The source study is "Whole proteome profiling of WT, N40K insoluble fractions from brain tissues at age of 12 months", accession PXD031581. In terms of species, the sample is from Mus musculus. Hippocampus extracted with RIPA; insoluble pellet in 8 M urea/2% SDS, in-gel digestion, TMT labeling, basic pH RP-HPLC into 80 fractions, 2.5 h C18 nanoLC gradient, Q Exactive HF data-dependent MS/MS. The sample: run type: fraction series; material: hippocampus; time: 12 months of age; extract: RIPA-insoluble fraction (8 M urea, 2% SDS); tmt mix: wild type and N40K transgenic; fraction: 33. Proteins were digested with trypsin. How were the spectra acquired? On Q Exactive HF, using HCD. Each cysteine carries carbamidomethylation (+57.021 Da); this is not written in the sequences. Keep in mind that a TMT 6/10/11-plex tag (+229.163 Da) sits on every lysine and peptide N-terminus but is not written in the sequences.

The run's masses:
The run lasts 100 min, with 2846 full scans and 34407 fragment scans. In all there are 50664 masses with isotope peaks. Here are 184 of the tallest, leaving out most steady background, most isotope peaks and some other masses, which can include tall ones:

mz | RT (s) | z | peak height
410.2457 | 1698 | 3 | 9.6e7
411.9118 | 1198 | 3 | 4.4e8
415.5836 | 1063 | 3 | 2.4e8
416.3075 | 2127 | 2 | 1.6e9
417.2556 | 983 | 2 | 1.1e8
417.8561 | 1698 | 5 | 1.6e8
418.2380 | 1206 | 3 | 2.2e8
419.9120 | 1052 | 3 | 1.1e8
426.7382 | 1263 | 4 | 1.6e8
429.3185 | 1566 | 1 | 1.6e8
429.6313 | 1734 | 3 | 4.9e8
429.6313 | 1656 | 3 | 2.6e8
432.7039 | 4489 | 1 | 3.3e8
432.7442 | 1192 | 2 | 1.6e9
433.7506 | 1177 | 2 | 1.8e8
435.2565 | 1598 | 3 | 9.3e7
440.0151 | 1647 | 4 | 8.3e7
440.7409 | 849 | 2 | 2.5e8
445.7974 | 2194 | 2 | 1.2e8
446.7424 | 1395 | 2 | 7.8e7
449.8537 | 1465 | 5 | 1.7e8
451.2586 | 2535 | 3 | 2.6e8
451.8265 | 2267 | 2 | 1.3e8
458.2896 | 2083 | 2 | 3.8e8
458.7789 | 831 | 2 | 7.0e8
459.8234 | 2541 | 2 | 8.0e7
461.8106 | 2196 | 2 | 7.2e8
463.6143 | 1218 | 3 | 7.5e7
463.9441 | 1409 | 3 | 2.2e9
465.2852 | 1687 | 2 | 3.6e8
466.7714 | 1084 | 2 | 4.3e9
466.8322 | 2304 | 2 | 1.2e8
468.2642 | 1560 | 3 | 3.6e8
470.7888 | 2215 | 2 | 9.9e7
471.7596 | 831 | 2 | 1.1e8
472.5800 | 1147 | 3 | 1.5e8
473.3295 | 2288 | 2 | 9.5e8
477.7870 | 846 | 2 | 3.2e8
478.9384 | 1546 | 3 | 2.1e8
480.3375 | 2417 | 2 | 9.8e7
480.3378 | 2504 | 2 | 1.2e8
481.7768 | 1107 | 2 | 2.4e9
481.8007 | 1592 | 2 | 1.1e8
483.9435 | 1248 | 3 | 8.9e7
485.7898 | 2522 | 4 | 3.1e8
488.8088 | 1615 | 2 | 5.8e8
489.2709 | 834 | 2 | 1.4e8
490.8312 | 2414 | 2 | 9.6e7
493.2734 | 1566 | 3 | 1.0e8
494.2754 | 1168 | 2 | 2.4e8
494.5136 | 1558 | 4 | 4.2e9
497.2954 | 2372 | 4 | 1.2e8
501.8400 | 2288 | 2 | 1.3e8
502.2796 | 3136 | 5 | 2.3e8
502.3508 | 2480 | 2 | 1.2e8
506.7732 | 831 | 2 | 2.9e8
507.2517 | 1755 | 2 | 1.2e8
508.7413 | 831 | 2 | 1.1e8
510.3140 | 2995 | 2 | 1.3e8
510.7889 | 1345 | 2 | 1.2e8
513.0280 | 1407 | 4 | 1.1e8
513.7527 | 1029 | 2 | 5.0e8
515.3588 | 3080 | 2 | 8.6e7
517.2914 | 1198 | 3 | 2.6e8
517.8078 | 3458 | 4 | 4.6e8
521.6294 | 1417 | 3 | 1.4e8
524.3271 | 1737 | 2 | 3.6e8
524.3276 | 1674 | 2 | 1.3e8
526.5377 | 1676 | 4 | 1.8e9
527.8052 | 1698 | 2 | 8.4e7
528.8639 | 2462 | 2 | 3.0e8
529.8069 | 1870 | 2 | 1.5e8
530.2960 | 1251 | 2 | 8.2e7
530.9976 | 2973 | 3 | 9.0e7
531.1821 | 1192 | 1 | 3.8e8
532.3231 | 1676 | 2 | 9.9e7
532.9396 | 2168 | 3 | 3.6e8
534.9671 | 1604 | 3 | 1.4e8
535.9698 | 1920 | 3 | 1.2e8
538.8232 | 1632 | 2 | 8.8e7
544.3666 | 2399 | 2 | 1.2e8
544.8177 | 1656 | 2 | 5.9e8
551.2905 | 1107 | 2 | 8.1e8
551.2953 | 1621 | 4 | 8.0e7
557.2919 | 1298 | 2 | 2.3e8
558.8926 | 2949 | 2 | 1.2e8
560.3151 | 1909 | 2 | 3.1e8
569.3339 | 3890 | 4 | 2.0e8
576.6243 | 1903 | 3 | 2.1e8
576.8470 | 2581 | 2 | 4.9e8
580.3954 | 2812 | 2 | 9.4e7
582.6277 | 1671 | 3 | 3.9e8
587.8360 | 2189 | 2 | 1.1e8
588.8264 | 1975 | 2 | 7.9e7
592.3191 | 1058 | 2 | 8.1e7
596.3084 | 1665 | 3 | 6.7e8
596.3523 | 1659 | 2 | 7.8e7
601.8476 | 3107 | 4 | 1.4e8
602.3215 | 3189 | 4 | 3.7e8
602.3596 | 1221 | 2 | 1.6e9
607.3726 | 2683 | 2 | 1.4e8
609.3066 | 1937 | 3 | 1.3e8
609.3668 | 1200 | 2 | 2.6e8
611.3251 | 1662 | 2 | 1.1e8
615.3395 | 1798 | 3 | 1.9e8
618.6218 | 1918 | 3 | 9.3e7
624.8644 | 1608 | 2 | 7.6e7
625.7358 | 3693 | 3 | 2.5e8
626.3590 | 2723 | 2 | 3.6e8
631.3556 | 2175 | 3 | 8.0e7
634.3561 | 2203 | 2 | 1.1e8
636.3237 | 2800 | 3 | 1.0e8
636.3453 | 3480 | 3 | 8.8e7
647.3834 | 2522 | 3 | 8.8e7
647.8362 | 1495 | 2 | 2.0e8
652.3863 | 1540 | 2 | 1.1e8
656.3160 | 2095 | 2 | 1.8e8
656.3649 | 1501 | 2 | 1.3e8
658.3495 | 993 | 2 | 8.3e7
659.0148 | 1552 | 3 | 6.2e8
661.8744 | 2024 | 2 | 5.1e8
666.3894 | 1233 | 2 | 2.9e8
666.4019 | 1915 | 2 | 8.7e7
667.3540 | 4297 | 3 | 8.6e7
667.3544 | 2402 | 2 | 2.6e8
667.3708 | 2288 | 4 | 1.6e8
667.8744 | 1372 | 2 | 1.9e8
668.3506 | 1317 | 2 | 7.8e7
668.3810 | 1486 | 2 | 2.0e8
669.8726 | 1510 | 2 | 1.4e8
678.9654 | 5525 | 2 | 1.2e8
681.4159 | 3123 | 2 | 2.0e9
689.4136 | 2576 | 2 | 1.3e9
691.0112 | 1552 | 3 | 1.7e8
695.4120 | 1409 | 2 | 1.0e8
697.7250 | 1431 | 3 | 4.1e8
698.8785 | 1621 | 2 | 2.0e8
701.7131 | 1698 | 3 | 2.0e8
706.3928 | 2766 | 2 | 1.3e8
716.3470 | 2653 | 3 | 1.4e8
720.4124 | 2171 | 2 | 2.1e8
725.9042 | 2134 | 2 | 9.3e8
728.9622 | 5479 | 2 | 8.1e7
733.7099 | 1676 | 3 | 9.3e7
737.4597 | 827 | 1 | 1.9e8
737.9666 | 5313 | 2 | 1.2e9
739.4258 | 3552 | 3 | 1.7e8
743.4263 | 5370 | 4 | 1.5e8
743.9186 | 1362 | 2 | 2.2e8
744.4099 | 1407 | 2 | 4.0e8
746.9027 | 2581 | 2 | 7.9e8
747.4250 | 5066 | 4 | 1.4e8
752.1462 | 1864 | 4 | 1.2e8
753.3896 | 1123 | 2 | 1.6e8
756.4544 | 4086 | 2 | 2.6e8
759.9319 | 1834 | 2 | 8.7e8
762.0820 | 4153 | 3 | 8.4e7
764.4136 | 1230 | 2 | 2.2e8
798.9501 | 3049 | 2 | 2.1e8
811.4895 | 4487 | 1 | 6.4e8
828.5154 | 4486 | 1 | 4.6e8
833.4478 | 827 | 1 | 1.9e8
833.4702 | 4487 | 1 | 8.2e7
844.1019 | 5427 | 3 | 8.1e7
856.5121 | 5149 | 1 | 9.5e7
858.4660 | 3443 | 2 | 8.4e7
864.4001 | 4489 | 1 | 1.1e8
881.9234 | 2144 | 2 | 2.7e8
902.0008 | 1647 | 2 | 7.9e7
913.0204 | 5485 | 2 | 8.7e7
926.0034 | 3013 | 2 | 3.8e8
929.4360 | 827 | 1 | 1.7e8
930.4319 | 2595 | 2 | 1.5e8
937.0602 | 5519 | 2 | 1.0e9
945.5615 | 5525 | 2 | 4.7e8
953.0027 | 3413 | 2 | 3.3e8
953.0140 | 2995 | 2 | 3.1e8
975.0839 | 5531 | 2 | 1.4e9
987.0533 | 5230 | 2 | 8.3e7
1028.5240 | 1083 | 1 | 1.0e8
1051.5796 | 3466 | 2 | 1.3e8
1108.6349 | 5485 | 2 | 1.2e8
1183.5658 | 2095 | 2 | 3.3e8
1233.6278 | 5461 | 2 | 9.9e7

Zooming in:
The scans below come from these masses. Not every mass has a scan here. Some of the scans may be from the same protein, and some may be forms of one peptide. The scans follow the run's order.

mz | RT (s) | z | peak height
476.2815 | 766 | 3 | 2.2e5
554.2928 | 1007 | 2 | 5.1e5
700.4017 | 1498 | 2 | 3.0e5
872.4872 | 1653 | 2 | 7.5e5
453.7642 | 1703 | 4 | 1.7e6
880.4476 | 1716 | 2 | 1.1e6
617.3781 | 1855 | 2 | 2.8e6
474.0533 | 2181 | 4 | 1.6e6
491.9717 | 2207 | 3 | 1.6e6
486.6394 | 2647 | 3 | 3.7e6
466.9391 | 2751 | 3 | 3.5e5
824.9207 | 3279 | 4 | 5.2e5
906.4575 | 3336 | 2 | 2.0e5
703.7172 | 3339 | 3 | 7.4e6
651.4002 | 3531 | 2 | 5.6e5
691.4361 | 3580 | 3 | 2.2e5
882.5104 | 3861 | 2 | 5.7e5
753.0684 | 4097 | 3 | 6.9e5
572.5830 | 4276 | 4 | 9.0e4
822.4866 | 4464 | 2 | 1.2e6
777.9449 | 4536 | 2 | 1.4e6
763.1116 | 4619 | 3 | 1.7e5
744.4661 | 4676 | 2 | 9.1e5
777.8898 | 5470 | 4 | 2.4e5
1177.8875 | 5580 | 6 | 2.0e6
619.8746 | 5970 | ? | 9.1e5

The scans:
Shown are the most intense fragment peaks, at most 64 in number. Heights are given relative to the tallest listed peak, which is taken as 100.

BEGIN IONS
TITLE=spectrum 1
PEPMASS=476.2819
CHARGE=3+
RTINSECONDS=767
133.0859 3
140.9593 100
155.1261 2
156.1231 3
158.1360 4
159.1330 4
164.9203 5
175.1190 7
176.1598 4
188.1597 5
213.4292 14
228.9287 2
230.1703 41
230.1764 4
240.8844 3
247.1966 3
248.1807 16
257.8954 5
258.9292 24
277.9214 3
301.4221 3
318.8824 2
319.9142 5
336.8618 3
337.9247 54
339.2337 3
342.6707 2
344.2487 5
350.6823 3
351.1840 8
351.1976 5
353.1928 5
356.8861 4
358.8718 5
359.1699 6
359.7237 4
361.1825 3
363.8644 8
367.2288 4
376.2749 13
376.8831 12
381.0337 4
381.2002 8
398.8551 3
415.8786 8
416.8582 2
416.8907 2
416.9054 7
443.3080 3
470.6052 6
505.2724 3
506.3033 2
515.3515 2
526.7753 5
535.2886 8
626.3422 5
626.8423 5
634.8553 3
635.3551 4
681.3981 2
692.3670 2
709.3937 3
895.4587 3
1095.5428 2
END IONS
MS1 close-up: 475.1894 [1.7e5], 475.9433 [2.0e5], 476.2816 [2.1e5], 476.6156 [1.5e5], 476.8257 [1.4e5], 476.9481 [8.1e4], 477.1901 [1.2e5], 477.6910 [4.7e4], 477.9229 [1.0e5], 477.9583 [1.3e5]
Matched peaks: intact tag = 230.17, a1 = 339.23, y4 2+ = 359.72, b1 = 367.23, y1 = 376.27, p-NH3 3+ = 470.61, b2-NH3 = 506.30, y2-NH3 = 515.35, a4 = 681.40, b4-NH3 = 692.37, b4 = 709.39, b6 = 895.46
Rank 1: HRGEGERK
Estimated confidence: 90%
Not ruled out: none in contention

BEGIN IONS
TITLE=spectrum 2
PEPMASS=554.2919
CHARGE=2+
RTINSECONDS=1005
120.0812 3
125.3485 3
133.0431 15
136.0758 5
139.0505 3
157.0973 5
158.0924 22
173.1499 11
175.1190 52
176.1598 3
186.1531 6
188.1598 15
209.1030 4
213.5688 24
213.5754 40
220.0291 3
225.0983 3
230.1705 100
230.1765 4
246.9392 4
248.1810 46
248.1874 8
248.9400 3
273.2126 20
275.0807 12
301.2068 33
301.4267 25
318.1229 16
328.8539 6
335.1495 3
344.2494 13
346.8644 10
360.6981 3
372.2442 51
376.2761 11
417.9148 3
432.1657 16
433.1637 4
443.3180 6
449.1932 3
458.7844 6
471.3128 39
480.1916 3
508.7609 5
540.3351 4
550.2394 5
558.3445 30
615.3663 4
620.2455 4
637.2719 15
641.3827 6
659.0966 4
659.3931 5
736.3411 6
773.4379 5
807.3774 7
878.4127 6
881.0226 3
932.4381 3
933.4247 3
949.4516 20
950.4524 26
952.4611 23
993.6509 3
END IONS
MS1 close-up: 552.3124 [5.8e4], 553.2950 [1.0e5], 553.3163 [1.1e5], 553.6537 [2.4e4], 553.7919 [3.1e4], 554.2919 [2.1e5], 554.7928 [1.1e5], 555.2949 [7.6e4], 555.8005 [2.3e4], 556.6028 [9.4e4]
Matched peaks: imm C(cam) = 133.04, y1-NH3 = 158.09, y1 = 175.12, intact tag = 230.17, a1 = 273.21, int. NC = 275.08, b1 = 301.21, y2-NH3 = 318.12, y2 = 335.15, a2 = 344.25, b2 = 372.24, y3-NH3 = 432.17, a3 = 443.32, y3 = 449.19, b3 = 471.31, b4-H2O = 540.34, y4 = 550.24, b4 = 558.34, y5-NH3 = 620.25, y5 = 637.27, b5-H2O = 641.38, b5 = 659.39, y6 = 736.34, b6 = 773.44, y7 = 807.38
Rank 1: AAVSTNCR
Estimated confidence: 99%
Not ruled out: none in contention

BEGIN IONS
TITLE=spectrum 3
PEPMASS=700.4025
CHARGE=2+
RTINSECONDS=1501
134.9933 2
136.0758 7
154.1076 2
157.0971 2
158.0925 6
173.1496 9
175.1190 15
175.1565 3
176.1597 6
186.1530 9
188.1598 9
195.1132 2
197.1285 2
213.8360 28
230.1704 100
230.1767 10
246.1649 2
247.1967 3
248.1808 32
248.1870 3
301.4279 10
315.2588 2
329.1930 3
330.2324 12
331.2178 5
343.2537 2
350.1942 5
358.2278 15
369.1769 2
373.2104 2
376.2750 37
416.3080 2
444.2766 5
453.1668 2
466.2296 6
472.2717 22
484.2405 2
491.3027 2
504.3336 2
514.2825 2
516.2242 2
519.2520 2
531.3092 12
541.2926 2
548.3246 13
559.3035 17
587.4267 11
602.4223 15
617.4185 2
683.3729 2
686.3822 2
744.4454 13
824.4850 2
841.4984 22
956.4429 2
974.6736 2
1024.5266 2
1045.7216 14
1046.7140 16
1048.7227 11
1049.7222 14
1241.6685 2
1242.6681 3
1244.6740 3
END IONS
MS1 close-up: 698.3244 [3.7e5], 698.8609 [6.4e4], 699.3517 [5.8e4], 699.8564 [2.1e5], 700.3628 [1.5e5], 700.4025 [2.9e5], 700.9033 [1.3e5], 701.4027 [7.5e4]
Matched peaks: intact tag = 230.17, a1 = 330.23, b1 = 358.23, int. PVGD = 369.18, y1 = 376.28, a2 = 444.28, int. PPVGD = 466.23, b2 = 472.27, y2 = 491.30, a3 = 531.31, b3-H2O = 541.29, y3 = 548.32, b3 = 559.30, y5 = 744.45, y6 = 841.50, b8 = 1024.53
Rank 1: QNSPPVGDK
Estimated confidence: 99%
Not ruled out: none in contention

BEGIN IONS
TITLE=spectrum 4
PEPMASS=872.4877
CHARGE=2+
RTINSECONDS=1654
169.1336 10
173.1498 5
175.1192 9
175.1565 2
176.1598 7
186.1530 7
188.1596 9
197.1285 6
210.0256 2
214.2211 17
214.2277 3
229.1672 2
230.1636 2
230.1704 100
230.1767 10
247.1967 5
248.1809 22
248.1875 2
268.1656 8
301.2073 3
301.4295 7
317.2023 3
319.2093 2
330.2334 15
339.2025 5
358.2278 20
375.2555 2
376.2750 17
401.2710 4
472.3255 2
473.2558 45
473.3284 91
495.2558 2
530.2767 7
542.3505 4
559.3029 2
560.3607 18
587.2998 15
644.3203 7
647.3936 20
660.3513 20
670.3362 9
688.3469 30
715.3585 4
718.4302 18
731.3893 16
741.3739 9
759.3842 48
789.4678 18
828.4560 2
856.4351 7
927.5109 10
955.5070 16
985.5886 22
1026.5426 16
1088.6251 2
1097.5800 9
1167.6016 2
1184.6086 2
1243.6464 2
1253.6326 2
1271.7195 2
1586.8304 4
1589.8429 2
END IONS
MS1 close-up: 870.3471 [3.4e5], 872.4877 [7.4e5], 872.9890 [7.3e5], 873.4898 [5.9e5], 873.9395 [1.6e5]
Matched peaks: int. PV-CO = 169.13, int. PV = 197.13, intact tag = 230.17, int. APV = 268.17, a1 = 330.23, int. APVA = 339.20, b1 = 358.23, y1 = 376.28, b2 = 473.26, y2 = 473.33, b3 = 530.28, y3-H2O = 542.35, a4 = 559.30, y3 = 560.36, b4 = 587.30, y4 = 647.39, a5 = 660.35, b5-H2O = 670.34, b5 = 688.35, y5 = 718.43, a6 = 731.39, b6-H2O = 741.37, b6 = 759.38, y6 = 789.47, b7 = 856.44, a8 = 927.51, b8 = 955.51, y8 = 985.59, b9 = 1026.54, b10 = 1097.58, b11 = 1184.61, b12-H2O = 1253.63, y12 = 1271.72
Rank 1: QDGGTAPVAASSPK
Estimated confidence: 99%
Not ruled out: none in contention

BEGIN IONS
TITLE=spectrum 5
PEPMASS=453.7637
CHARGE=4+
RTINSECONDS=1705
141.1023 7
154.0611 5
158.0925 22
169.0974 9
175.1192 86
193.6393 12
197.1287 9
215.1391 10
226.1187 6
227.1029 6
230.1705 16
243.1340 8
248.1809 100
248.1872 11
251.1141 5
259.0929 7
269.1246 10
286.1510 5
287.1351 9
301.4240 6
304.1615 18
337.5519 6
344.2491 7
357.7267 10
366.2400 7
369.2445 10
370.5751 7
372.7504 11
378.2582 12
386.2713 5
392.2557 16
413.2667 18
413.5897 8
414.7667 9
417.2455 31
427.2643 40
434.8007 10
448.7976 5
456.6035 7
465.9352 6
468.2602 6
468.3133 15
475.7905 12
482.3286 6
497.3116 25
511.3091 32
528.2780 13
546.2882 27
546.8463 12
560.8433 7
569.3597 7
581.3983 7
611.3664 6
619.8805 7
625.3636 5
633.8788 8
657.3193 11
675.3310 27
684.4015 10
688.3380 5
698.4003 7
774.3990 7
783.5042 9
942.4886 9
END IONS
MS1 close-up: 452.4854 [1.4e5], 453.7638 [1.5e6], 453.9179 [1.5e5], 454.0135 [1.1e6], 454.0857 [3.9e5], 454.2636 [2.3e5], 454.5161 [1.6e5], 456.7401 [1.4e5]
Matched peaks: int. PA-CO = 141.10, y1-NH3 = 158.09, int. PA = 169.10, y1 = 175.12, b1 2+ = 193.64, int. EL-CO = 215.14, intact tag = 230.17, int. EL = 243.13, int. EE = 259.09, y2-H2O = 286.15, y2-NH3 = 287.14, y2 = 304.16, b4 2+ = 357.73, b1 = 386.27, y3 = 417.25, b5-NH3 2+ = 427.26, b10 3+ = 465.94, b6-NH3 2+ = 475.79, b2-NH3 = 482.33, b7-NH3 2+ = 511.31, y4-H2O = 528.28, y4 = 546.29, b8-NH3 2+ = 560.84, b8 2+ = 569.36, b9-NH3 2+ = 625.36, b9 2+ = 633.88, y5-H2O = 657.32, y5 = 675.33, b10 2+ = 698.40, y6 = 774.40, y8 = 942.49
Rank 1: RLSQRPAVEELER
Estimated confidence: 99%
Not ruled out: none in contention

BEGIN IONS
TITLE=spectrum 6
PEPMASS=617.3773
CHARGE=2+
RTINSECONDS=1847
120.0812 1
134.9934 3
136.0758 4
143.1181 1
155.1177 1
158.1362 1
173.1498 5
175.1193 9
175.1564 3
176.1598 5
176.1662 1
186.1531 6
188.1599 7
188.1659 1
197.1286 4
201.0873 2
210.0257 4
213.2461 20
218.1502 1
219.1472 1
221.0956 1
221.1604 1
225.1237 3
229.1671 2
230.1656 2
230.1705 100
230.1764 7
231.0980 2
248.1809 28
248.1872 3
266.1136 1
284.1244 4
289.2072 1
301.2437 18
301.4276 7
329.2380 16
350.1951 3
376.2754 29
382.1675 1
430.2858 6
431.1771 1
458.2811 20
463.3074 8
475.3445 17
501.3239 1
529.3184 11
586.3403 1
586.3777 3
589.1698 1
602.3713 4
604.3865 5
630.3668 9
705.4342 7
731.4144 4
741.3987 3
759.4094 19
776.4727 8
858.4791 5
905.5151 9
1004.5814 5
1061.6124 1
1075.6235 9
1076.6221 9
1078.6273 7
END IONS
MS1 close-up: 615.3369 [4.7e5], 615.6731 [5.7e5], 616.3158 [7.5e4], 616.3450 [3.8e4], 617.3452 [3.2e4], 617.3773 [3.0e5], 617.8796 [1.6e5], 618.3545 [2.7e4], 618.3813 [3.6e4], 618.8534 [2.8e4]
Matched peaks: intact tag = 230.17, a1 = 301.24, b1 = 329.24, y1 = 376.28, a2 = 430.29, int. EATE = 431.18, b2 = 458.28, y2 = 475.34, a3 = 501.32, b3 = 529.32, y3-H2O = 586.38, a4 = 602.37, y3 = 604.39, b4 = 630.37, y4 = 705.43, a5 = 731.41, b5-H2O = 741.40, b5 = 759.41, y5 = 776.47, b6 = 858.48, y6 = 905.52
Rank 1: VEATEVK
Estimated confidence: 99%
Not ruled out: none in contention

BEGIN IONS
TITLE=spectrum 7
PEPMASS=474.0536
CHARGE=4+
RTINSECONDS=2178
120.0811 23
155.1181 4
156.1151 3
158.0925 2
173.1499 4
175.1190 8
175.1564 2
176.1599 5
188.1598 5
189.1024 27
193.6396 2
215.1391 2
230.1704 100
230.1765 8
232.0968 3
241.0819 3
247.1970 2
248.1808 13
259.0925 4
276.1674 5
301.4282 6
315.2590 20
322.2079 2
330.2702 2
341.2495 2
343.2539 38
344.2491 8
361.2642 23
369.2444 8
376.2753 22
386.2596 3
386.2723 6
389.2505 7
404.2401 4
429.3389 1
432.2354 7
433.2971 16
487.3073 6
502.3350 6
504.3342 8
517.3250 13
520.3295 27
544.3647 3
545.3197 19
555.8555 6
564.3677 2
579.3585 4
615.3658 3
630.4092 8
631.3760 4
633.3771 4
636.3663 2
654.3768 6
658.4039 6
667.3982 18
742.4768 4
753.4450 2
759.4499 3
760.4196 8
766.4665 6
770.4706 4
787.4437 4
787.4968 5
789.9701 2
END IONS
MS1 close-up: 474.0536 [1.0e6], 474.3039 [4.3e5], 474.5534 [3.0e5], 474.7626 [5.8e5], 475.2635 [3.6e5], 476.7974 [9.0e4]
Matched peaks: imm F = 120.08, b1 2+ = 193.64, intact tag = 230.17, y1 = 376.28, b1 = 386.27, y2 = 433.30, y3 = 520.33, int. SVK = 544.36, b6-NH3 2+ = 555.86, b6 2+ = 564.37, b4-NH3 = 654.38, y4 = 667.40, a5 = 742.48, b5-NH3 = 753.45, y5 = 766.47, b5 = 770.47
Rank 1: RPTSVKVFSGK
Estimated confidence: 99%
Not ruled out: none in contention

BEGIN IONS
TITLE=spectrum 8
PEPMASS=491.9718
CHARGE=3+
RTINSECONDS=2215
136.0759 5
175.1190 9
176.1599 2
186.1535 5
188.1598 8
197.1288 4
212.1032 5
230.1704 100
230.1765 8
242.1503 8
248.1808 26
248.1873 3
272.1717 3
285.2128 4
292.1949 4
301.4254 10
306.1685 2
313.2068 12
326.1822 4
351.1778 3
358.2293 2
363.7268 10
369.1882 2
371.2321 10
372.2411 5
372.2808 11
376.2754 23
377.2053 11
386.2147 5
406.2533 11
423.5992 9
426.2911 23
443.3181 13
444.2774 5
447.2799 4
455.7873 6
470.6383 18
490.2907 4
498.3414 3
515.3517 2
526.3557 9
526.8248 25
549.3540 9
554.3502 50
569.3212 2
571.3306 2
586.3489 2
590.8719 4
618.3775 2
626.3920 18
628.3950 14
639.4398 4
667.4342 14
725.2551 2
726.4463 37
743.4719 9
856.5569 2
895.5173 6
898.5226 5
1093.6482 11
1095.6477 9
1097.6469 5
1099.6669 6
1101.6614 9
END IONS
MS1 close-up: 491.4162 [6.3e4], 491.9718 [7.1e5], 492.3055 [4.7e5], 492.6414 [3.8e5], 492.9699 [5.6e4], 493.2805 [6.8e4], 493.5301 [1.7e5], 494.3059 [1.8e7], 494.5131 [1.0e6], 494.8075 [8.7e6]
Matched peaks: intact tag = 230.17, y4-NH3 2+ = 363.73, y4 2+ = 372.24, y1 = 376.28, b1 = 377.21, b2-CH4SO = 426.29, p-CH4SO 3+ = 470.64, b2 = 490.29, y2-NH3 = 515.35, y7 2+ = 549.35, b3-CH4SO = 554.35, b4-CH4SO = 667.43, y4-NH3 = 726.45, y4 = 743.47, y5 = 856.56
Rank 1: M(ox)LQIPNRK
Estimated confidence: 99%
Not ruled out: none in contention

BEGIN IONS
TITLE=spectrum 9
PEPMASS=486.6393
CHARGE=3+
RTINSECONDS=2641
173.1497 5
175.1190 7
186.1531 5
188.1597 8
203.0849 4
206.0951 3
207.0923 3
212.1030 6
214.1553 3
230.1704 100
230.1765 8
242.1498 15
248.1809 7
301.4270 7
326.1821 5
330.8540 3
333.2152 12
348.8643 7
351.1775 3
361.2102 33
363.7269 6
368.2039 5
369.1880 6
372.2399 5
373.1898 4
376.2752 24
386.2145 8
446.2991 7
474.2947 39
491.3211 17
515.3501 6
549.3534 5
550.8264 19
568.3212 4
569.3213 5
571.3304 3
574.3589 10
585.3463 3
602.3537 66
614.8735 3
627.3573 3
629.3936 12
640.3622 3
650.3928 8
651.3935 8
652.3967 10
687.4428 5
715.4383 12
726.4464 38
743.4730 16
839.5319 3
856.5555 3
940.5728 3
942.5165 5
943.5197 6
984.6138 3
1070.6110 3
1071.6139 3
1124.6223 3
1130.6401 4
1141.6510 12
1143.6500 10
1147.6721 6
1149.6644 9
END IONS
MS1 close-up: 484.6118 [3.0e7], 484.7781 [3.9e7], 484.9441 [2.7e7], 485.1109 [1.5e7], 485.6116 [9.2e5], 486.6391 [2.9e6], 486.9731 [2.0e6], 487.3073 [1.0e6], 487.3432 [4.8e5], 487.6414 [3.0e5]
Relative to scan 8, the neutral mass is about 16.00 Da lighter. Shared peaks include scan 8's y1, y4, y4 2+, y5 and y7 2+. Moved by the same mass: scan 8's b1 to 361.21, b2 to 474.29.
Matched peaks: int. PN = 212.10, int. LQ-CO = 214.16, intact tag = 230.17, int. LQ = 242.15, a1 = 333.22, b1 = 361.21, y4-NH3 2+ = 363.73, int. PNR = 368.20, y4 2+ = 372.24, y1 = 376.28, a2 = 446.30, b2 = 474.29, y2-NH3 = 515.35, y7 2+ = 549.35, a3 = 574.36, b3 = 602.35, y3-NH3 = 629.39, a4 = 687.44, b4 = 715.44, y4-NH3 = 726.45, y4 = 743.47, y5-NH3 = 839.53, y5 = 856.56, y6 = 984.61
Rank 1: MLQIPNRK
Estimated confidence: 99%
Not ruled out: none in contention

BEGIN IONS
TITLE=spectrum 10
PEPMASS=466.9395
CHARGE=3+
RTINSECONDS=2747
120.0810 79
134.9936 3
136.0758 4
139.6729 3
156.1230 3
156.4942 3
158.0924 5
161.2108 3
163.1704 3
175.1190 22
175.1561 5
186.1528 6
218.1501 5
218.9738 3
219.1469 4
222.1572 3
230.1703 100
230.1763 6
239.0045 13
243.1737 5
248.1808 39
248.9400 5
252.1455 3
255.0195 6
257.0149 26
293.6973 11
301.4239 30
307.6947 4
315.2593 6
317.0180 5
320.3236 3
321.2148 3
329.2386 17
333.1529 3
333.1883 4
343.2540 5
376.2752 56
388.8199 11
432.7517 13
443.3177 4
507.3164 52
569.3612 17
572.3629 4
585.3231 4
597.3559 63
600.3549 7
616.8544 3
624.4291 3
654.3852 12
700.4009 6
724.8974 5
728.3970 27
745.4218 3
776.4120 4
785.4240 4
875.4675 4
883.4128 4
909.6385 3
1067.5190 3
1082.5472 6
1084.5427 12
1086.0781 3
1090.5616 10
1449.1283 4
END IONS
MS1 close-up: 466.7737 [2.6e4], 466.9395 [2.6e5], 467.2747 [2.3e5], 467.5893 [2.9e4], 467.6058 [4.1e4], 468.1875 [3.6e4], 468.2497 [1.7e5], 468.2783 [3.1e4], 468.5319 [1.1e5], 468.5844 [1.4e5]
Matched peaks: imm F = 120.08, intact tag = 230.17, b2 2+ = 243.17, b3 2+ = 307.69, b1 = 329.24, y1 = 376.28, y2 = 507.32, b3-NH3 = 597.36, y3 = 654.39, b4-NH3 = 728.40, b4 = 745.42, y4 = 785.42, b5-NH3 = 875.47
Rank 1: VREMFMK
Estimated confidence: 99%
Not ruled out: none in contention

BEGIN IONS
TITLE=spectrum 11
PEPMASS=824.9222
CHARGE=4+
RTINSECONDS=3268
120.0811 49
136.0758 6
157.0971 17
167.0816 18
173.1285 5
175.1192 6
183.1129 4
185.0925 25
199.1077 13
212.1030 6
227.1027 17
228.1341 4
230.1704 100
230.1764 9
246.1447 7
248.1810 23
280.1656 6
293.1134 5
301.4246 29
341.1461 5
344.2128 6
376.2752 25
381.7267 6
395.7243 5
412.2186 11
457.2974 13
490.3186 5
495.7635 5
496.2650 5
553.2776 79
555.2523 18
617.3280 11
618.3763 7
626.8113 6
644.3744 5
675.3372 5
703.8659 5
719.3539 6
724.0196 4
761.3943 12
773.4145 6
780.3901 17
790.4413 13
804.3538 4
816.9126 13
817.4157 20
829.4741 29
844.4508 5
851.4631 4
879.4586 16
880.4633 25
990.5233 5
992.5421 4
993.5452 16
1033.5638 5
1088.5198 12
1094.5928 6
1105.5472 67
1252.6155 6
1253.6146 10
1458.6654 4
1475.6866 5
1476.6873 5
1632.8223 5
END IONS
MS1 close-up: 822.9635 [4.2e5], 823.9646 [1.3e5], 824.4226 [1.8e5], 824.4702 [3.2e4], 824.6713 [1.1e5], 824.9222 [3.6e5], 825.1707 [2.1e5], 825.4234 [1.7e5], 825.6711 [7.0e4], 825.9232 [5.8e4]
Matched peaks: imm F = 120.08, imm Y = 136.08, int. PS-CO = 157.10, int. PS-H2O = 167.08, int. PS = 185.09, int. PE-CO = 199.11, int. NP = 212.10, int. PE = 227.10, int. LN = 228.13, intact tag = 230.17, int. EY = 293.11, int. NPE = 341.15, y1 = 376.28, b4 2+ = 395.72, int. PSLN = 412.22, y2 = 490.32, b6 2+ = 495.76, b6 2+ isotope = 496.27, b7 2+ = 553.28, y3 = 618.38, b8 2+ = 626.81, b3-NH3 = 644.37, b9 2+ = 675.34, y9 2+ = 703.87, b4-NH3 = 773.41, b4 = 790.44, int. PEYERE = 804.35, y11 2+ = 816.91, y11 2+ isotope = 817.42, y5 = 829.47, b5-NH3 = 844.45, b6 = 990.52, b7-NH3 = 1088.52, b7 = 1105.55, b8 = 1252.62, y19 2+ = 1253.61, y11 = 1632.82
Rank 1: RQFEAEDFPSLNPEYEREPNQNK with an M+1 precursor
Estimated confidence: 95%
Not ruled out: none in contention

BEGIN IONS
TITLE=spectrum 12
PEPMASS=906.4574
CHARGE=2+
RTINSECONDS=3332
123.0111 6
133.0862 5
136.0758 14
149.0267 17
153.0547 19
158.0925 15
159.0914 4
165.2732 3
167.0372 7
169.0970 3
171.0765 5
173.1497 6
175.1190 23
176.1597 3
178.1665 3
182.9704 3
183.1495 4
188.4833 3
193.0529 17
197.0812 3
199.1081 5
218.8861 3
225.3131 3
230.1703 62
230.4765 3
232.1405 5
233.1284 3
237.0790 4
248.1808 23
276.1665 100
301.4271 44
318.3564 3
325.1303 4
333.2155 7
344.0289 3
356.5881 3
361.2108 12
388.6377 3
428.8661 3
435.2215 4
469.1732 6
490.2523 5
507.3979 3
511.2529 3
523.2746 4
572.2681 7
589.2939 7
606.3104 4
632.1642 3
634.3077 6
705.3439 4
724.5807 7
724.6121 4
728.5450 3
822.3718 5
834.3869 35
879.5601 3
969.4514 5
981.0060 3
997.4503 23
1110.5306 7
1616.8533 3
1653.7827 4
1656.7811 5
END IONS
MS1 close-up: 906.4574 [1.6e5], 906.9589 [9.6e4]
Matched peaks: imm Y = 136.08, y1-NH3 = 158.09, y1 = 175.12, int. PT = 199.11, intact tag = 230.17, y2 = 276.17, a1 = 333.22, b1 = 361.21, b2 = 490.25, y5-NH3 = 572.27, y5 = 589.29, a4 = 606.31, b4 = 634.31, b5 = 705.34, b6 = 834.39, a7 = 969.45, b7 = 997.45, b8 = 1110.53
Rank 1: MEGSAEYILPTDTR
Estimated confidence: 99%
Not ruled out: none in contention

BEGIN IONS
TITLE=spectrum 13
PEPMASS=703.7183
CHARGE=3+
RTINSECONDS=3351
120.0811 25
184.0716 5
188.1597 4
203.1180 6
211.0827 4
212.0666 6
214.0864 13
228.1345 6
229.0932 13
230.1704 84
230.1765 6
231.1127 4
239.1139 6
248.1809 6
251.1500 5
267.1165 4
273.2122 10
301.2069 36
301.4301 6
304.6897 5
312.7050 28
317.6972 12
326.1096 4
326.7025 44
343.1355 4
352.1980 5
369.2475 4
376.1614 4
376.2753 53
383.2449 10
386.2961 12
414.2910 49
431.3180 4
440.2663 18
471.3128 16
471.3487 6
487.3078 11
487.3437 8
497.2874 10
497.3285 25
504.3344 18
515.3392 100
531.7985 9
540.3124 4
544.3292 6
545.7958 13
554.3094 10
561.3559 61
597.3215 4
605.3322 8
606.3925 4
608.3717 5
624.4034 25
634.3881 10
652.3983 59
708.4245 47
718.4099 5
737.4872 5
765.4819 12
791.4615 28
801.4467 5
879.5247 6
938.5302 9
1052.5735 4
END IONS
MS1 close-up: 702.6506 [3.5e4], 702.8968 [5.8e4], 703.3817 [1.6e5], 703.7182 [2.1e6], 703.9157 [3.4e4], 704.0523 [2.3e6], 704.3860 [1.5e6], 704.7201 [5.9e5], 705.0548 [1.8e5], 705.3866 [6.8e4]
Matched peaks: imm F = 120.08, int. LN = 228.13, int. NN = 229.09, intact tag = 230.17, int. TH = 239.11, int. HL = 251.15, a1 = 273.21, b1 = 301.21, b4-H2O 2+ = 317.70, b4 2+ = 326.70, int. NNN = 343.14, int. ITH = 352.20, int. NNF = 376.16, y1 = 376.28, b5 2+ = 383.24, a2 = 386.30, b2 = 414.29, b6 2+ = 440.27, y2-NH3 = 487.31, a3 = 487.34, b7 2+ = 497.29, b3-H2O = 497.33, y2 = 504.33, b3 = 515.34, y3-NH3 = 544.33, b8-NH3 2+ = 545.80, b8 2+ = 554.31, y3 = 561.36, a4 = 624.40, b4-H2O = 634.39, b4 = 652.40, y4 = 708.42, a5 = 737.49, b5 = 765.48, y5-CH4SO = 791.46, b6 = 879.52, y6-CH4SO = 938.53, y7-CH4SO = 1052.57
Rank 1: AITHLNNNFM(ox)FGQK
Estimated confidence: 99%
Not ruled out: none in contention

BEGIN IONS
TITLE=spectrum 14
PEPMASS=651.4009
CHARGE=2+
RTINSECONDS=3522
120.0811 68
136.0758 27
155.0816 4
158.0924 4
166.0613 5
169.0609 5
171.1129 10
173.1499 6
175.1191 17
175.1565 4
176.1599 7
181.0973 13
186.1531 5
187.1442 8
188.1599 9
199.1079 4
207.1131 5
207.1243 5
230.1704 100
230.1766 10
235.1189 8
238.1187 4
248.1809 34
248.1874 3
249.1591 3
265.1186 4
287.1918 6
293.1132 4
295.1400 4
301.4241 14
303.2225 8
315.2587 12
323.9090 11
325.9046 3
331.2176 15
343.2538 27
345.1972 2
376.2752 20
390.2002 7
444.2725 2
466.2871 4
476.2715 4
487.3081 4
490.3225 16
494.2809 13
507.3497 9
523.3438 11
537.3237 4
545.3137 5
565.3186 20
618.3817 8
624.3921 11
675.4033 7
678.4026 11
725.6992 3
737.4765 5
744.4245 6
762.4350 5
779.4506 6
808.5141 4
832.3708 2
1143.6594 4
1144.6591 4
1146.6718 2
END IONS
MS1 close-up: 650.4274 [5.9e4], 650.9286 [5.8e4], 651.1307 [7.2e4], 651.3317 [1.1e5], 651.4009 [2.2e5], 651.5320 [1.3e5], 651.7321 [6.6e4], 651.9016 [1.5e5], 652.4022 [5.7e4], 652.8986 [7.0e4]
Matched peaks: imm F = 120.08, imm Y = 136.08, intact tag = 230.17, a1 = 303.22, b1 = 331.22, y1 = 376.28, a2 = 466.29, b2-H2O = 476.27, b2 = 494.28, y2 = 523.34, a3 = 537.32, b3 = 565.32, y3 = 624.39, b4 = 678.40, y4 = 737.48, b5 = 779.45, y5 = 808.51
Rank 1: TYALTFK
Estimated confidence: 99%
Not ruled out: none in contention

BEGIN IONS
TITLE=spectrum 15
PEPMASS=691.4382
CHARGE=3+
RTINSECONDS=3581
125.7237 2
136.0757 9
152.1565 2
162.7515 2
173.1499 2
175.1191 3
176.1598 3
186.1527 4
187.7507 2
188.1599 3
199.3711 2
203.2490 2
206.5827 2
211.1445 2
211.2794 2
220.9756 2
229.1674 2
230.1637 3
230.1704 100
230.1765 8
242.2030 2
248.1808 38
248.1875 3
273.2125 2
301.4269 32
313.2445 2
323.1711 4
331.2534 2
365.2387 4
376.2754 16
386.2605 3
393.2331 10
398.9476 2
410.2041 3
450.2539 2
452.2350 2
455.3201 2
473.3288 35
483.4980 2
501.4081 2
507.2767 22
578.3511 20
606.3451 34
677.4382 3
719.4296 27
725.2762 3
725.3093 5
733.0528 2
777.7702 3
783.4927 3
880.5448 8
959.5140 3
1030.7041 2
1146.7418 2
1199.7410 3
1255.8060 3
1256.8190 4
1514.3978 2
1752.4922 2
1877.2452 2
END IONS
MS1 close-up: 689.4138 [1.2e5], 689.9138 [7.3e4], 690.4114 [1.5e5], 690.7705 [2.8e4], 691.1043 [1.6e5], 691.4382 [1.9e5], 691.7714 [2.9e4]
Matched peaks: imm Y = 136.08, intact tag = 230.17, int. PPQ = 323.17, a1 = 365.24, y1 = 376.28, b1 = 393.23, int. PPQS = 410.20, b2 = 450.25, y2-H2O = 455.32, y2 = 473.33, b3 = 507.28, a4 = 578.35, b4 = 606.35, b5 = 719.43, int. PQSLK = 783.49, int. PPQSLK = 880.54, y5 = 1030.70, y7 = 1255.81, y7 isotope = 1256.82
Rank 1: YGGVLPPQSLKPK with an M+1 precursor
Estimated confidence: 98%
Not ruled out: none in contention

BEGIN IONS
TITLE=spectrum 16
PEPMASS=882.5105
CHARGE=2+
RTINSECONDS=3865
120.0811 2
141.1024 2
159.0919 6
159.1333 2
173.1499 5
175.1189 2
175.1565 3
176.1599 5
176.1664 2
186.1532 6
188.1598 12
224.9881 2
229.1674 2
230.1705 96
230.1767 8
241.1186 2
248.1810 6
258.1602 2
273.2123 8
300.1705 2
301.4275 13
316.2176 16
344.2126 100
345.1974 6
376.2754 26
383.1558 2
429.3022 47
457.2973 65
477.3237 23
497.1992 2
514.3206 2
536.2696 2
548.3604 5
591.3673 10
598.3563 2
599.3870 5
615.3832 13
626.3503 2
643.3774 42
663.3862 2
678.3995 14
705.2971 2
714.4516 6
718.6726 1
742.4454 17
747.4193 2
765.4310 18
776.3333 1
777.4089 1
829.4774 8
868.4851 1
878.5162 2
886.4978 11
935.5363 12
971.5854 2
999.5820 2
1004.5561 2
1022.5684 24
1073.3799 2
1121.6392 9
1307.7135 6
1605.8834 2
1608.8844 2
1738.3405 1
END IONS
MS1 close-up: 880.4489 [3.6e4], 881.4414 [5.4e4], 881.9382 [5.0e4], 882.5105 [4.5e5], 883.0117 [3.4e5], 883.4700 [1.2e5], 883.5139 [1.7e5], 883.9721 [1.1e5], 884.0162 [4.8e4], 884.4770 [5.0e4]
Matched peaks: imm W = 159.09, intact tag = 230.17, int. IW = 300.17, a1 = 316.22, b1 = 344.21, y1 = 376.28, a2 = 429.30, b2 = 457.30, y2 = 477.32, y3 = 591.37, a3 = 615.38, b3-NH3 = 626.35, b3 = 643.38, y4 = 678.40, a4 = 714.45, b4 = 742.45, y5-H2O = 747.42, y5 = 765.43, b5 = 829.48, b6-H2O = 868.49, y6 = 878.52, b6 = 886.50, y7 = 935.54, a7 = 971.59, b7 = 999.58, y8-H2O = 1004.56, y8 = 1022.57, y9 = 1121.64, y10 = 1307.71
Rank 1: NIWVSGLSSNTK
Estimated confidence: 99%
Not ruled out: none in contention

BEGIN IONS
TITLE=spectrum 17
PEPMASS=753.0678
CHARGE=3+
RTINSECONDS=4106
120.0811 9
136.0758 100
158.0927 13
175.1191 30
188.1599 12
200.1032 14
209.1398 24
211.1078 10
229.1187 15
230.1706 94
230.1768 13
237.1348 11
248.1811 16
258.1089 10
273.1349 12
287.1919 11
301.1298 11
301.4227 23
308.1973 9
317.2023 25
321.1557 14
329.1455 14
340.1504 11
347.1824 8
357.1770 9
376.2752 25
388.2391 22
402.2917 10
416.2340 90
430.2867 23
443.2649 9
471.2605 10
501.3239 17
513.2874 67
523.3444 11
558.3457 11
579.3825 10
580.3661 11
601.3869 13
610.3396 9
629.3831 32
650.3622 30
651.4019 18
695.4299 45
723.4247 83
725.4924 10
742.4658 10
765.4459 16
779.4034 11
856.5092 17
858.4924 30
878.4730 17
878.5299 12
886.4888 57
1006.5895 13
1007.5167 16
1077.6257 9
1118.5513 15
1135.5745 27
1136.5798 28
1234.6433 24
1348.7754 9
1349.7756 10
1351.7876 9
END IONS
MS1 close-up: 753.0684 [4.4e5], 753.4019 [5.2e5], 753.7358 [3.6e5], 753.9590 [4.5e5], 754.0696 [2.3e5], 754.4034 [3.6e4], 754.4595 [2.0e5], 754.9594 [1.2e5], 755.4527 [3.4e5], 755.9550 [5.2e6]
Matched peaks: imm Y = 136.08, y1-NH3 = 158.09, y1 = 175.12, int. AQ = 200.10, int. HV-CO = 209.14, int. EV-H2O = 211.11, int. EV = 229.12, intact tag = 230.17, int. HV = 237.13, int. QE = 258.11, int. YH-CO = 273.13, b1 = 287.19, int. YH = 301.13, int. PPL = 308.20, y2-NH3 = 321.16, int. EAQ = 329.15, int. VQE = 357.18, a2 = 388.24, b2 = 416.23, int. PPLY = 471.26, b3 = 513.29, b4 = 610.34, y5 = 650.36, a5 = 695.43, b5 = 723.42, y6 = 779.40, a6 = 858.49, y7 = 878.47, b6 = 886.49, y8 = 1007.52, y9-NH3 = 1118.55, y9 = 1135.57, y9 isotope = 1136.58, y10 = 1234.64
Rank 1: GEPPLYHVQEVEAQIYR
Estimated confidence: 99%
Not ruled out: none in contention

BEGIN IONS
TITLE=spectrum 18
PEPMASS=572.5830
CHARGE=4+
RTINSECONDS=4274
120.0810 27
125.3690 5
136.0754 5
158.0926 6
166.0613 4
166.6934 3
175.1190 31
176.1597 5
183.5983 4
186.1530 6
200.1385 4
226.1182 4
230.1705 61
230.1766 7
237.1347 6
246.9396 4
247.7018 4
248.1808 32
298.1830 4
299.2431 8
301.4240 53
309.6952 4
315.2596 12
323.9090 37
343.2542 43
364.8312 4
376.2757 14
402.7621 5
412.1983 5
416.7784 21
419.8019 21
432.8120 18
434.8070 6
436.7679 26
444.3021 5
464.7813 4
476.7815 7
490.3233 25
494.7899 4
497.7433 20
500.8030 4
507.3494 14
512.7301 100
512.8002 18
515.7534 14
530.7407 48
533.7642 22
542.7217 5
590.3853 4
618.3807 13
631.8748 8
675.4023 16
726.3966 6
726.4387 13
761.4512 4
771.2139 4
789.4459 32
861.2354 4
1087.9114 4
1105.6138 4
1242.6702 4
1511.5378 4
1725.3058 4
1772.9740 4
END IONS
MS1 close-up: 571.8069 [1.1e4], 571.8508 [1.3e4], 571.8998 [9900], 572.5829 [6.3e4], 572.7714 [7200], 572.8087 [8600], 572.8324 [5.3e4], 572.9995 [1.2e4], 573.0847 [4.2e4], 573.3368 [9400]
Matched peaks: imm F = 120.08, y1-NH3 = 158.09, y1 = 175.12, intact tag = 230.17, a1 = 315.26, b1 = 343.25, b2 = 490.32, a3 = 590.39, b3 = 618.38, y8 2+ = 631.87, b4 = 675.40, a5 = 761.45, b5 = 789.45, b11 = 1772.97
Rank 1: IFQGNVHNFEKNLLR
Estimated confidence: 99%
Not ruled out: none in contention

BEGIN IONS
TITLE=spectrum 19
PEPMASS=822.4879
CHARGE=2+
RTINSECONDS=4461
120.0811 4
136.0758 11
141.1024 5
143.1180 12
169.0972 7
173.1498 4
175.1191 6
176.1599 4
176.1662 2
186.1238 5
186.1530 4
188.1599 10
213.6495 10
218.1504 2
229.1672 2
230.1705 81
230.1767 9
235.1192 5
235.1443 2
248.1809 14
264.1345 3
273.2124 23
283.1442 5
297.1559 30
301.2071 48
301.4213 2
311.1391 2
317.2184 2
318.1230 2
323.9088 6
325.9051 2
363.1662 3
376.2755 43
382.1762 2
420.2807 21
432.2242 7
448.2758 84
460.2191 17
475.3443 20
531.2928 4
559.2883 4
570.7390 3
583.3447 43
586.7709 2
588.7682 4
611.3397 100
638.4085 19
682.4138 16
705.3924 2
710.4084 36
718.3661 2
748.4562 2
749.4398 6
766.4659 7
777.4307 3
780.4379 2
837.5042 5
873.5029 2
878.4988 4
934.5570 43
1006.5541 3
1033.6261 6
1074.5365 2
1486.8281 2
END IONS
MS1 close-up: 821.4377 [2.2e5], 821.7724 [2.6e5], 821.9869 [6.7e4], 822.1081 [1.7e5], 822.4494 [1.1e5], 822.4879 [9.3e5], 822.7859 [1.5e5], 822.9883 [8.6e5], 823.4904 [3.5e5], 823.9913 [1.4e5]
Matched peaks: imm F = 120.08, imm Y = 136.08, int. PA-CO = 141.10, int. PA = 169.10, intact tag = 230.17, a1 = 273.21, int. FY-CO = 283.14, int. PAQ = 297.16, b1 = 301.21, int. FY = 311.14, int. AQY = 363.17, y1 = 376.28, a2 = 420.28, b2 = 448.28, int. PAQY = 460.22, y2 = 475.34, int. PAQYV = 559.29, a3 = 583.34, b3 = 611.34, y3 = 638.41, a4 = 682.41, b4 = 710.41, y4-H2O = 748.46, y4-NH3 = 749.44, y4 = 766.47, y5 = 837.50, b6 = 878.50, y6 = 934.56, b7 = 1006.55, y7 = 1033.63
Rank 1: AFYVPAQYVK
Estimated confidence: 90%
Not ruled out: none in contention

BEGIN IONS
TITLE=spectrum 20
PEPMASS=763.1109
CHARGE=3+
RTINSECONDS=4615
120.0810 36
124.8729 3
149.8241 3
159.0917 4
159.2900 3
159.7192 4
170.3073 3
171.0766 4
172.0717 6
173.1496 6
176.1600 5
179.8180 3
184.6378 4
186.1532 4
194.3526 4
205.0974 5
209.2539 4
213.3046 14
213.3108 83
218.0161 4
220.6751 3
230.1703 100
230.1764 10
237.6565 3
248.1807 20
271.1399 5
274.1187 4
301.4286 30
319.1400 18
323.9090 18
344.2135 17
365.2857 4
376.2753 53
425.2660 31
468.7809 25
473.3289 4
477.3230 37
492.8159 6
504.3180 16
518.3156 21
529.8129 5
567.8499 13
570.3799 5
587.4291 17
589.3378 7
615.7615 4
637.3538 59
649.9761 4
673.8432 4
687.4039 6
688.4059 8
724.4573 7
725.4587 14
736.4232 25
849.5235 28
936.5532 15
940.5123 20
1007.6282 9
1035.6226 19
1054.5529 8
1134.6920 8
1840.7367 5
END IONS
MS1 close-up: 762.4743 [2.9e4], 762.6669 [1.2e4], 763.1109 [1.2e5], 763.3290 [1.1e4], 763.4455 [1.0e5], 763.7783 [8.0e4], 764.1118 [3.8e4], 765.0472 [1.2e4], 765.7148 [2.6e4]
Matched peaks: imm F = 120.08, int. NG = 172.07, int. GF = 205.10, intact tag = 230.17, int. VNG = 271.14, int. NGF = 319.14, y1 = 376.28, b3 2+ = 425.27, b4 2+ = 468.78, y2 = 477.32, b5 2+ = 518.32, b6 2+ = 567.85, b1 = 587.43, y3 = 637.35, y4 = 736.42, b3 = 849.52, b4 = 936.55, y6 = 940.51, a5 = 1007.63, b5 = 1035.62, y7 = 1054.55, b6 = 1134.69
Rank 1: KFDSVVVNGFVCTK
Estimated confidence: 99%
Not ruled out: none in contention

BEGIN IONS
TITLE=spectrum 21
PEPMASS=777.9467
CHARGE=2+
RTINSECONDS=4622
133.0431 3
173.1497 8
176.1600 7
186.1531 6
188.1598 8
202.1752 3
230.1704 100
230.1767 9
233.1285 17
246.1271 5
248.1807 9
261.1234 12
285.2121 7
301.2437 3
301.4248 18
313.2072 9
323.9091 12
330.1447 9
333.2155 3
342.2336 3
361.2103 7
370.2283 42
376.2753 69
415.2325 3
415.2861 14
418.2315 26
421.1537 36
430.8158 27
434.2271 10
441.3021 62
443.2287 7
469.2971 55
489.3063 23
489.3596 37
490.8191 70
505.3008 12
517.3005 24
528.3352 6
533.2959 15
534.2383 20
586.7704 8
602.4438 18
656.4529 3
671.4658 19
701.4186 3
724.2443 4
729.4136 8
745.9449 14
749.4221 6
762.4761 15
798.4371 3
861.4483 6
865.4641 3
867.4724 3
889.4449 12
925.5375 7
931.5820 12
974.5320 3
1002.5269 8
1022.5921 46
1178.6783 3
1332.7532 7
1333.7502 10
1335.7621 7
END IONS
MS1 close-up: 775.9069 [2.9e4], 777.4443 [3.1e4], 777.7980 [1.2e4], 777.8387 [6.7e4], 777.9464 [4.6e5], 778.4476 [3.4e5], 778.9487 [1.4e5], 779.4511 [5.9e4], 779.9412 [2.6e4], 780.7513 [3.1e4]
Matched peaks: imm C(cam) = 133.04, intact tag = 230.17, b2-CH4SO = 370.23, y1 = 376.28, int. PYC = 421.15, b2 = 434.23, b3-CH4SO = 469.30, y2 = 489.36, a3 = 505.30, b3 = 533.30, int. PYCI = 534.24, y3 = 602.44, b5-CH4SO = 729.41, p-CH4SO 2+ = 745.94, y4 = 762.48, b6-CH4SO = 889.44, y5 = 925.54, b7-CH4SO = 1002.53, y6 = 1022.59, y8 = 1178.68
Rank 1: M(ox)GVPYCIIK
Estimated confidence: 99%
Not ruled out: none in contention

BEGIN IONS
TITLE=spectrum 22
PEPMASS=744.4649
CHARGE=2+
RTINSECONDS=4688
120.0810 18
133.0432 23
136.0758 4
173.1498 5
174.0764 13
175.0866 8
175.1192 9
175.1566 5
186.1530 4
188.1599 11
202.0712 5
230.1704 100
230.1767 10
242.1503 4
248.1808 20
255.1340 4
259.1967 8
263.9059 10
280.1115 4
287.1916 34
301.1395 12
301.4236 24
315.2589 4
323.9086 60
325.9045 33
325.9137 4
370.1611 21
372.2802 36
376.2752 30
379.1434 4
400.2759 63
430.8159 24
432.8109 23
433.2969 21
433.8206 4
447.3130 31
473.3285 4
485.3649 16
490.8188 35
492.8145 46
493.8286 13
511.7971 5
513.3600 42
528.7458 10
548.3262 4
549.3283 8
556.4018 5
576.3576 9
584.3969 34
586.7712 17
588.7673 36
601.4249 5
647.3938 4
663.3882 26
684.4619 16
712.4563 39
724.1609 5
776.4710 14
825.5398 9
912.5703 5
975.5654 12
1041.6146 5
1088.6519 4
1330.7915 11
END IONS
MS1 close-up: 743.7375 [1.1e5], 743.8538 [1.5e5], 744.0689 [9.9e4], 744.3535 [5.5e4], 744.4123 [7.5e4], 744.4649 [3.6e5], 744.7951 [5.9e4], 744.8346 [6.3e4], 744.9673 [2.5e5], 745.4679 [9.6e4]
Matched peaks: intact tag = 230.17, a1 = 259.20, b1 = 287.19, a2 = 372.28, y1 = 376.28, b2 = 400.28, y2 = 447.31, a3 = 485.36, b3 = 513.36, a4 = 556.40, y3 = 576.36, b4 = 584.40, y4 = 663.39, a5 = 684.46, b5 = 712.46, y5 = 776.47, b6 = 825.54, b7 = 912.57, y7 = 975.57, b8 = 1041.61, y8 = 1088.65
Rank 1: GLLAQLSEAK
Estimated confidence: 99%
Not ruled out: none in contention

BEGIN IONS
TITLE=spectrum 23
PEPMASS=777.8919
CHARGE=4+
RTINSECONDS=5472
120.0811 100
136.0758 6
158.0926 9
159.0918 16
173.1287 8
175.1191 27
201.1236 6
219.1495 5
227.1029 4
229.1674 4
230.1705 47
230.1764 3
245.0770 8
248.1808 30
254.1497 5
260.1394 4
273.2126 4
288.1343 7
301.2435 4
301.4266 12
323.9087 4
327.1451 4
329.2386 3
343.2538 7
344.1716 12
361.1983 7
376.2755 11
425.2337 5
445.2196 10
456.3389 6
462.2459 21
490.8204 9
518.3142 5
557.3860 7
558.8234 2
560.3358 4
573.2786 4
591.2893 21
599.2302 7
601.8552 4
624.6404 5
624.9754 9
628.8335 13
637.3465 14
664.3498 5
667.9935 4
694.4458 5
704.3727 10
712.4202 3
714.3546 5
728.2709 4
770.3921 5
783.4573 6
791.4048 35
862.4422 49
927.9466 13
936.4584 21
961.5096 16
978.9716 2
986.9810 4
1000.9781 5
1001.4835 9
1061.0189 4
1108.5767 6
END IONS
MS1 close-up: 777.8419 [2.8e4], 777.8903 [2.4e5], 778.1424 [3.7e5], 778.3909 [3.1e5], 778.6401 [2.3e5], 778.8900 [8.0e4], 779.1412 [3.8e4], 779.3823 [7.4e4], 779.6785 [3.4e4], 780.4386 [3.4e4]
Matched peaks: imm F = 120.08, y1-NH3 = 158.09, imm W = 159.09, int. SI-CO = 173.13, y1 = 175.12, int. SI = 201.12, int. PE = 227.10, intact tag = 230.17, int. ED = 245.08, int. TW-CO = 260.14, int. TW = 288.13, y2-NH3 = 344.17, y2 = 361.20, b9 3+ = 425.23, y3-NH3 = 445.22, y3 = 462.25, b3 = 560.34, y4-H2O = 573.28, y4 = 591.29, int. PEGAED = 599.23, b15 3+ = 624.64, b15 3+ isotope = 624.98, b9-NH3 2+ = 628.83, b9 2+ = 637.35, y5 = 704.37, int. PTFPRD = 714.35, b12-NH3 2+ = 770.39, y6 = 791.40, y7 = 862.44, b15-NH3 2+ = 927.95, b15 2+ = 936.46, y8 = 961.51, b16 2+ = 1000.98, b16 2+ isotope = 1001.48, y9 = 1108.58
Rank 1: SSRPTFPRDPEGAEDEFVASIETWR
Estimated confidence: 90%
Not ruled out: none in contention

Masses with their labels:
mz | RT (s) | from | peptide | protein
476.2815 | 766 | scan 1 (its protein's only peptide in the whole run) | HRGEGERK | Mecp2 (rests on one peptide)
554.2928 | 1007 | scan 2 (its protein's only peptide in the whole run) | AAVSTNCR | Rpp30 (rests on one peptide)
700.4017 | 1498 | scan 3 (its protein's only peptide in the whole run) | QNSPPVGDK | Atad2 (rests on one peptide)
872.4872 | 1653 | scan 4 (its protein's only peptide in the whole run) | QDGGTAPVAASSPK | Rbm15 (rests on one peptide)
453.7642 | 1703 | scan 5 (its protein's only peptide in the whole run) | RLSQRPAVEELER | Phactr3 (rests on one peptide)
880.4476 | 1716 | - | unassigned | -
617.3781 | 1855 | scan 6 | VEATEVK | Nbea
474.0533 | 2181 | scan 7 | RPTSVKVFSGK | Hnrnpl
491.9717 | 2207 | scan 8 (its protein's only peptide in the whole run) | M(ox)LQIPNRK | Mrpl17 (rests on one peptide)
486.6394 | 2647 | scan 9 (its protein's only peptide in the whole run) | MLQIPNRK | Mrpl17 (rests on one peptide)
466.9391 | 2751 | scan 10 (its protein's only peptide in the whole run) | VREMFMK | Ndufa6 (rests on one peptide)
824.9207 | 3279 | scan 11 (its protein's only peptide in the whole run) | RQFEAEDFPSLNPEYEREPNQNK with an M+1 precursor | Gpbp1 (rests on one peptide)
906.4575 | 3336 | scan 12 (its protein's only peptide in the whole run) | MEGSAEYILPTDTR | Morn5 (rests on one peptide)
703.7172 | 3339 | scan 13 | AITHLNNNFM(ox)FGQK | Hnrnpl
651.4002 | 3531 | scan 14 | TYALTFK | Pikfyve
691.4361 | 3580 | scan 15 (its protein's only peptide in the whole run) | YGGVLPPQSLKPK with an M+1 precursor | Saxo2 (rests on one peptide)
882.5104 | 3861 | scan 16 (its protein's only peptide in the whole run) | NIWVSGLSSNTK | Sltm (rests on one peptide)
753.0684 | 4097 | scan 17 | GEPPLYHVQEVEAQIYR | Mtx3
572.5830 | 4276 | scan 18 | IFQGNVHNFEKNLLR | Snrnp40
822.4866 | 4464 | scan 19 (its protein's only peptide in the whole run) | AFYVPAQYVK | Arhgap12 (rests on one peptide)
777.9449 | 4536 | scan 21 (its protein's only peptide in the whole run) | M(ox)GVPYCIIK | Rpl7a (rests on one peptide)
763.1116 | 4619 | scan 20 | KFDSVVVNGFVCTK | Pikfyve
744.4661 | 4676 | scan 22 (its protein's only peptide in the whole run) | GLLAQLSEAK | Evi5 (rests on one peptide)
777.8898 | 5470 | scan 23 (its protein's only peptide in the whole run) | SSRPTFPRDPEGAEDEFVASIETWR | Abhd4 (rests on one peptide)
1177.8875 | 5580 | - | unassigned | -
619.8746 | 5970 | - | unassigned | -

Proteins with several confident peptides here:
- Scans 7 and 13: 2 peptides of Heterogeneous nuclear ribonucleoprotein L (Hnrnpl, Q8R081). These scans cover residues 432-445 and 525-535 of its 586 residues.
- Scans 14 and 20: 2 peptides of 1-phosphatidylinositol 3-phosphate 5-kinase (Pikfyve, Q9Z1T6). These scans cover residues 675-688 and 1039-1045 of its 2097 residues.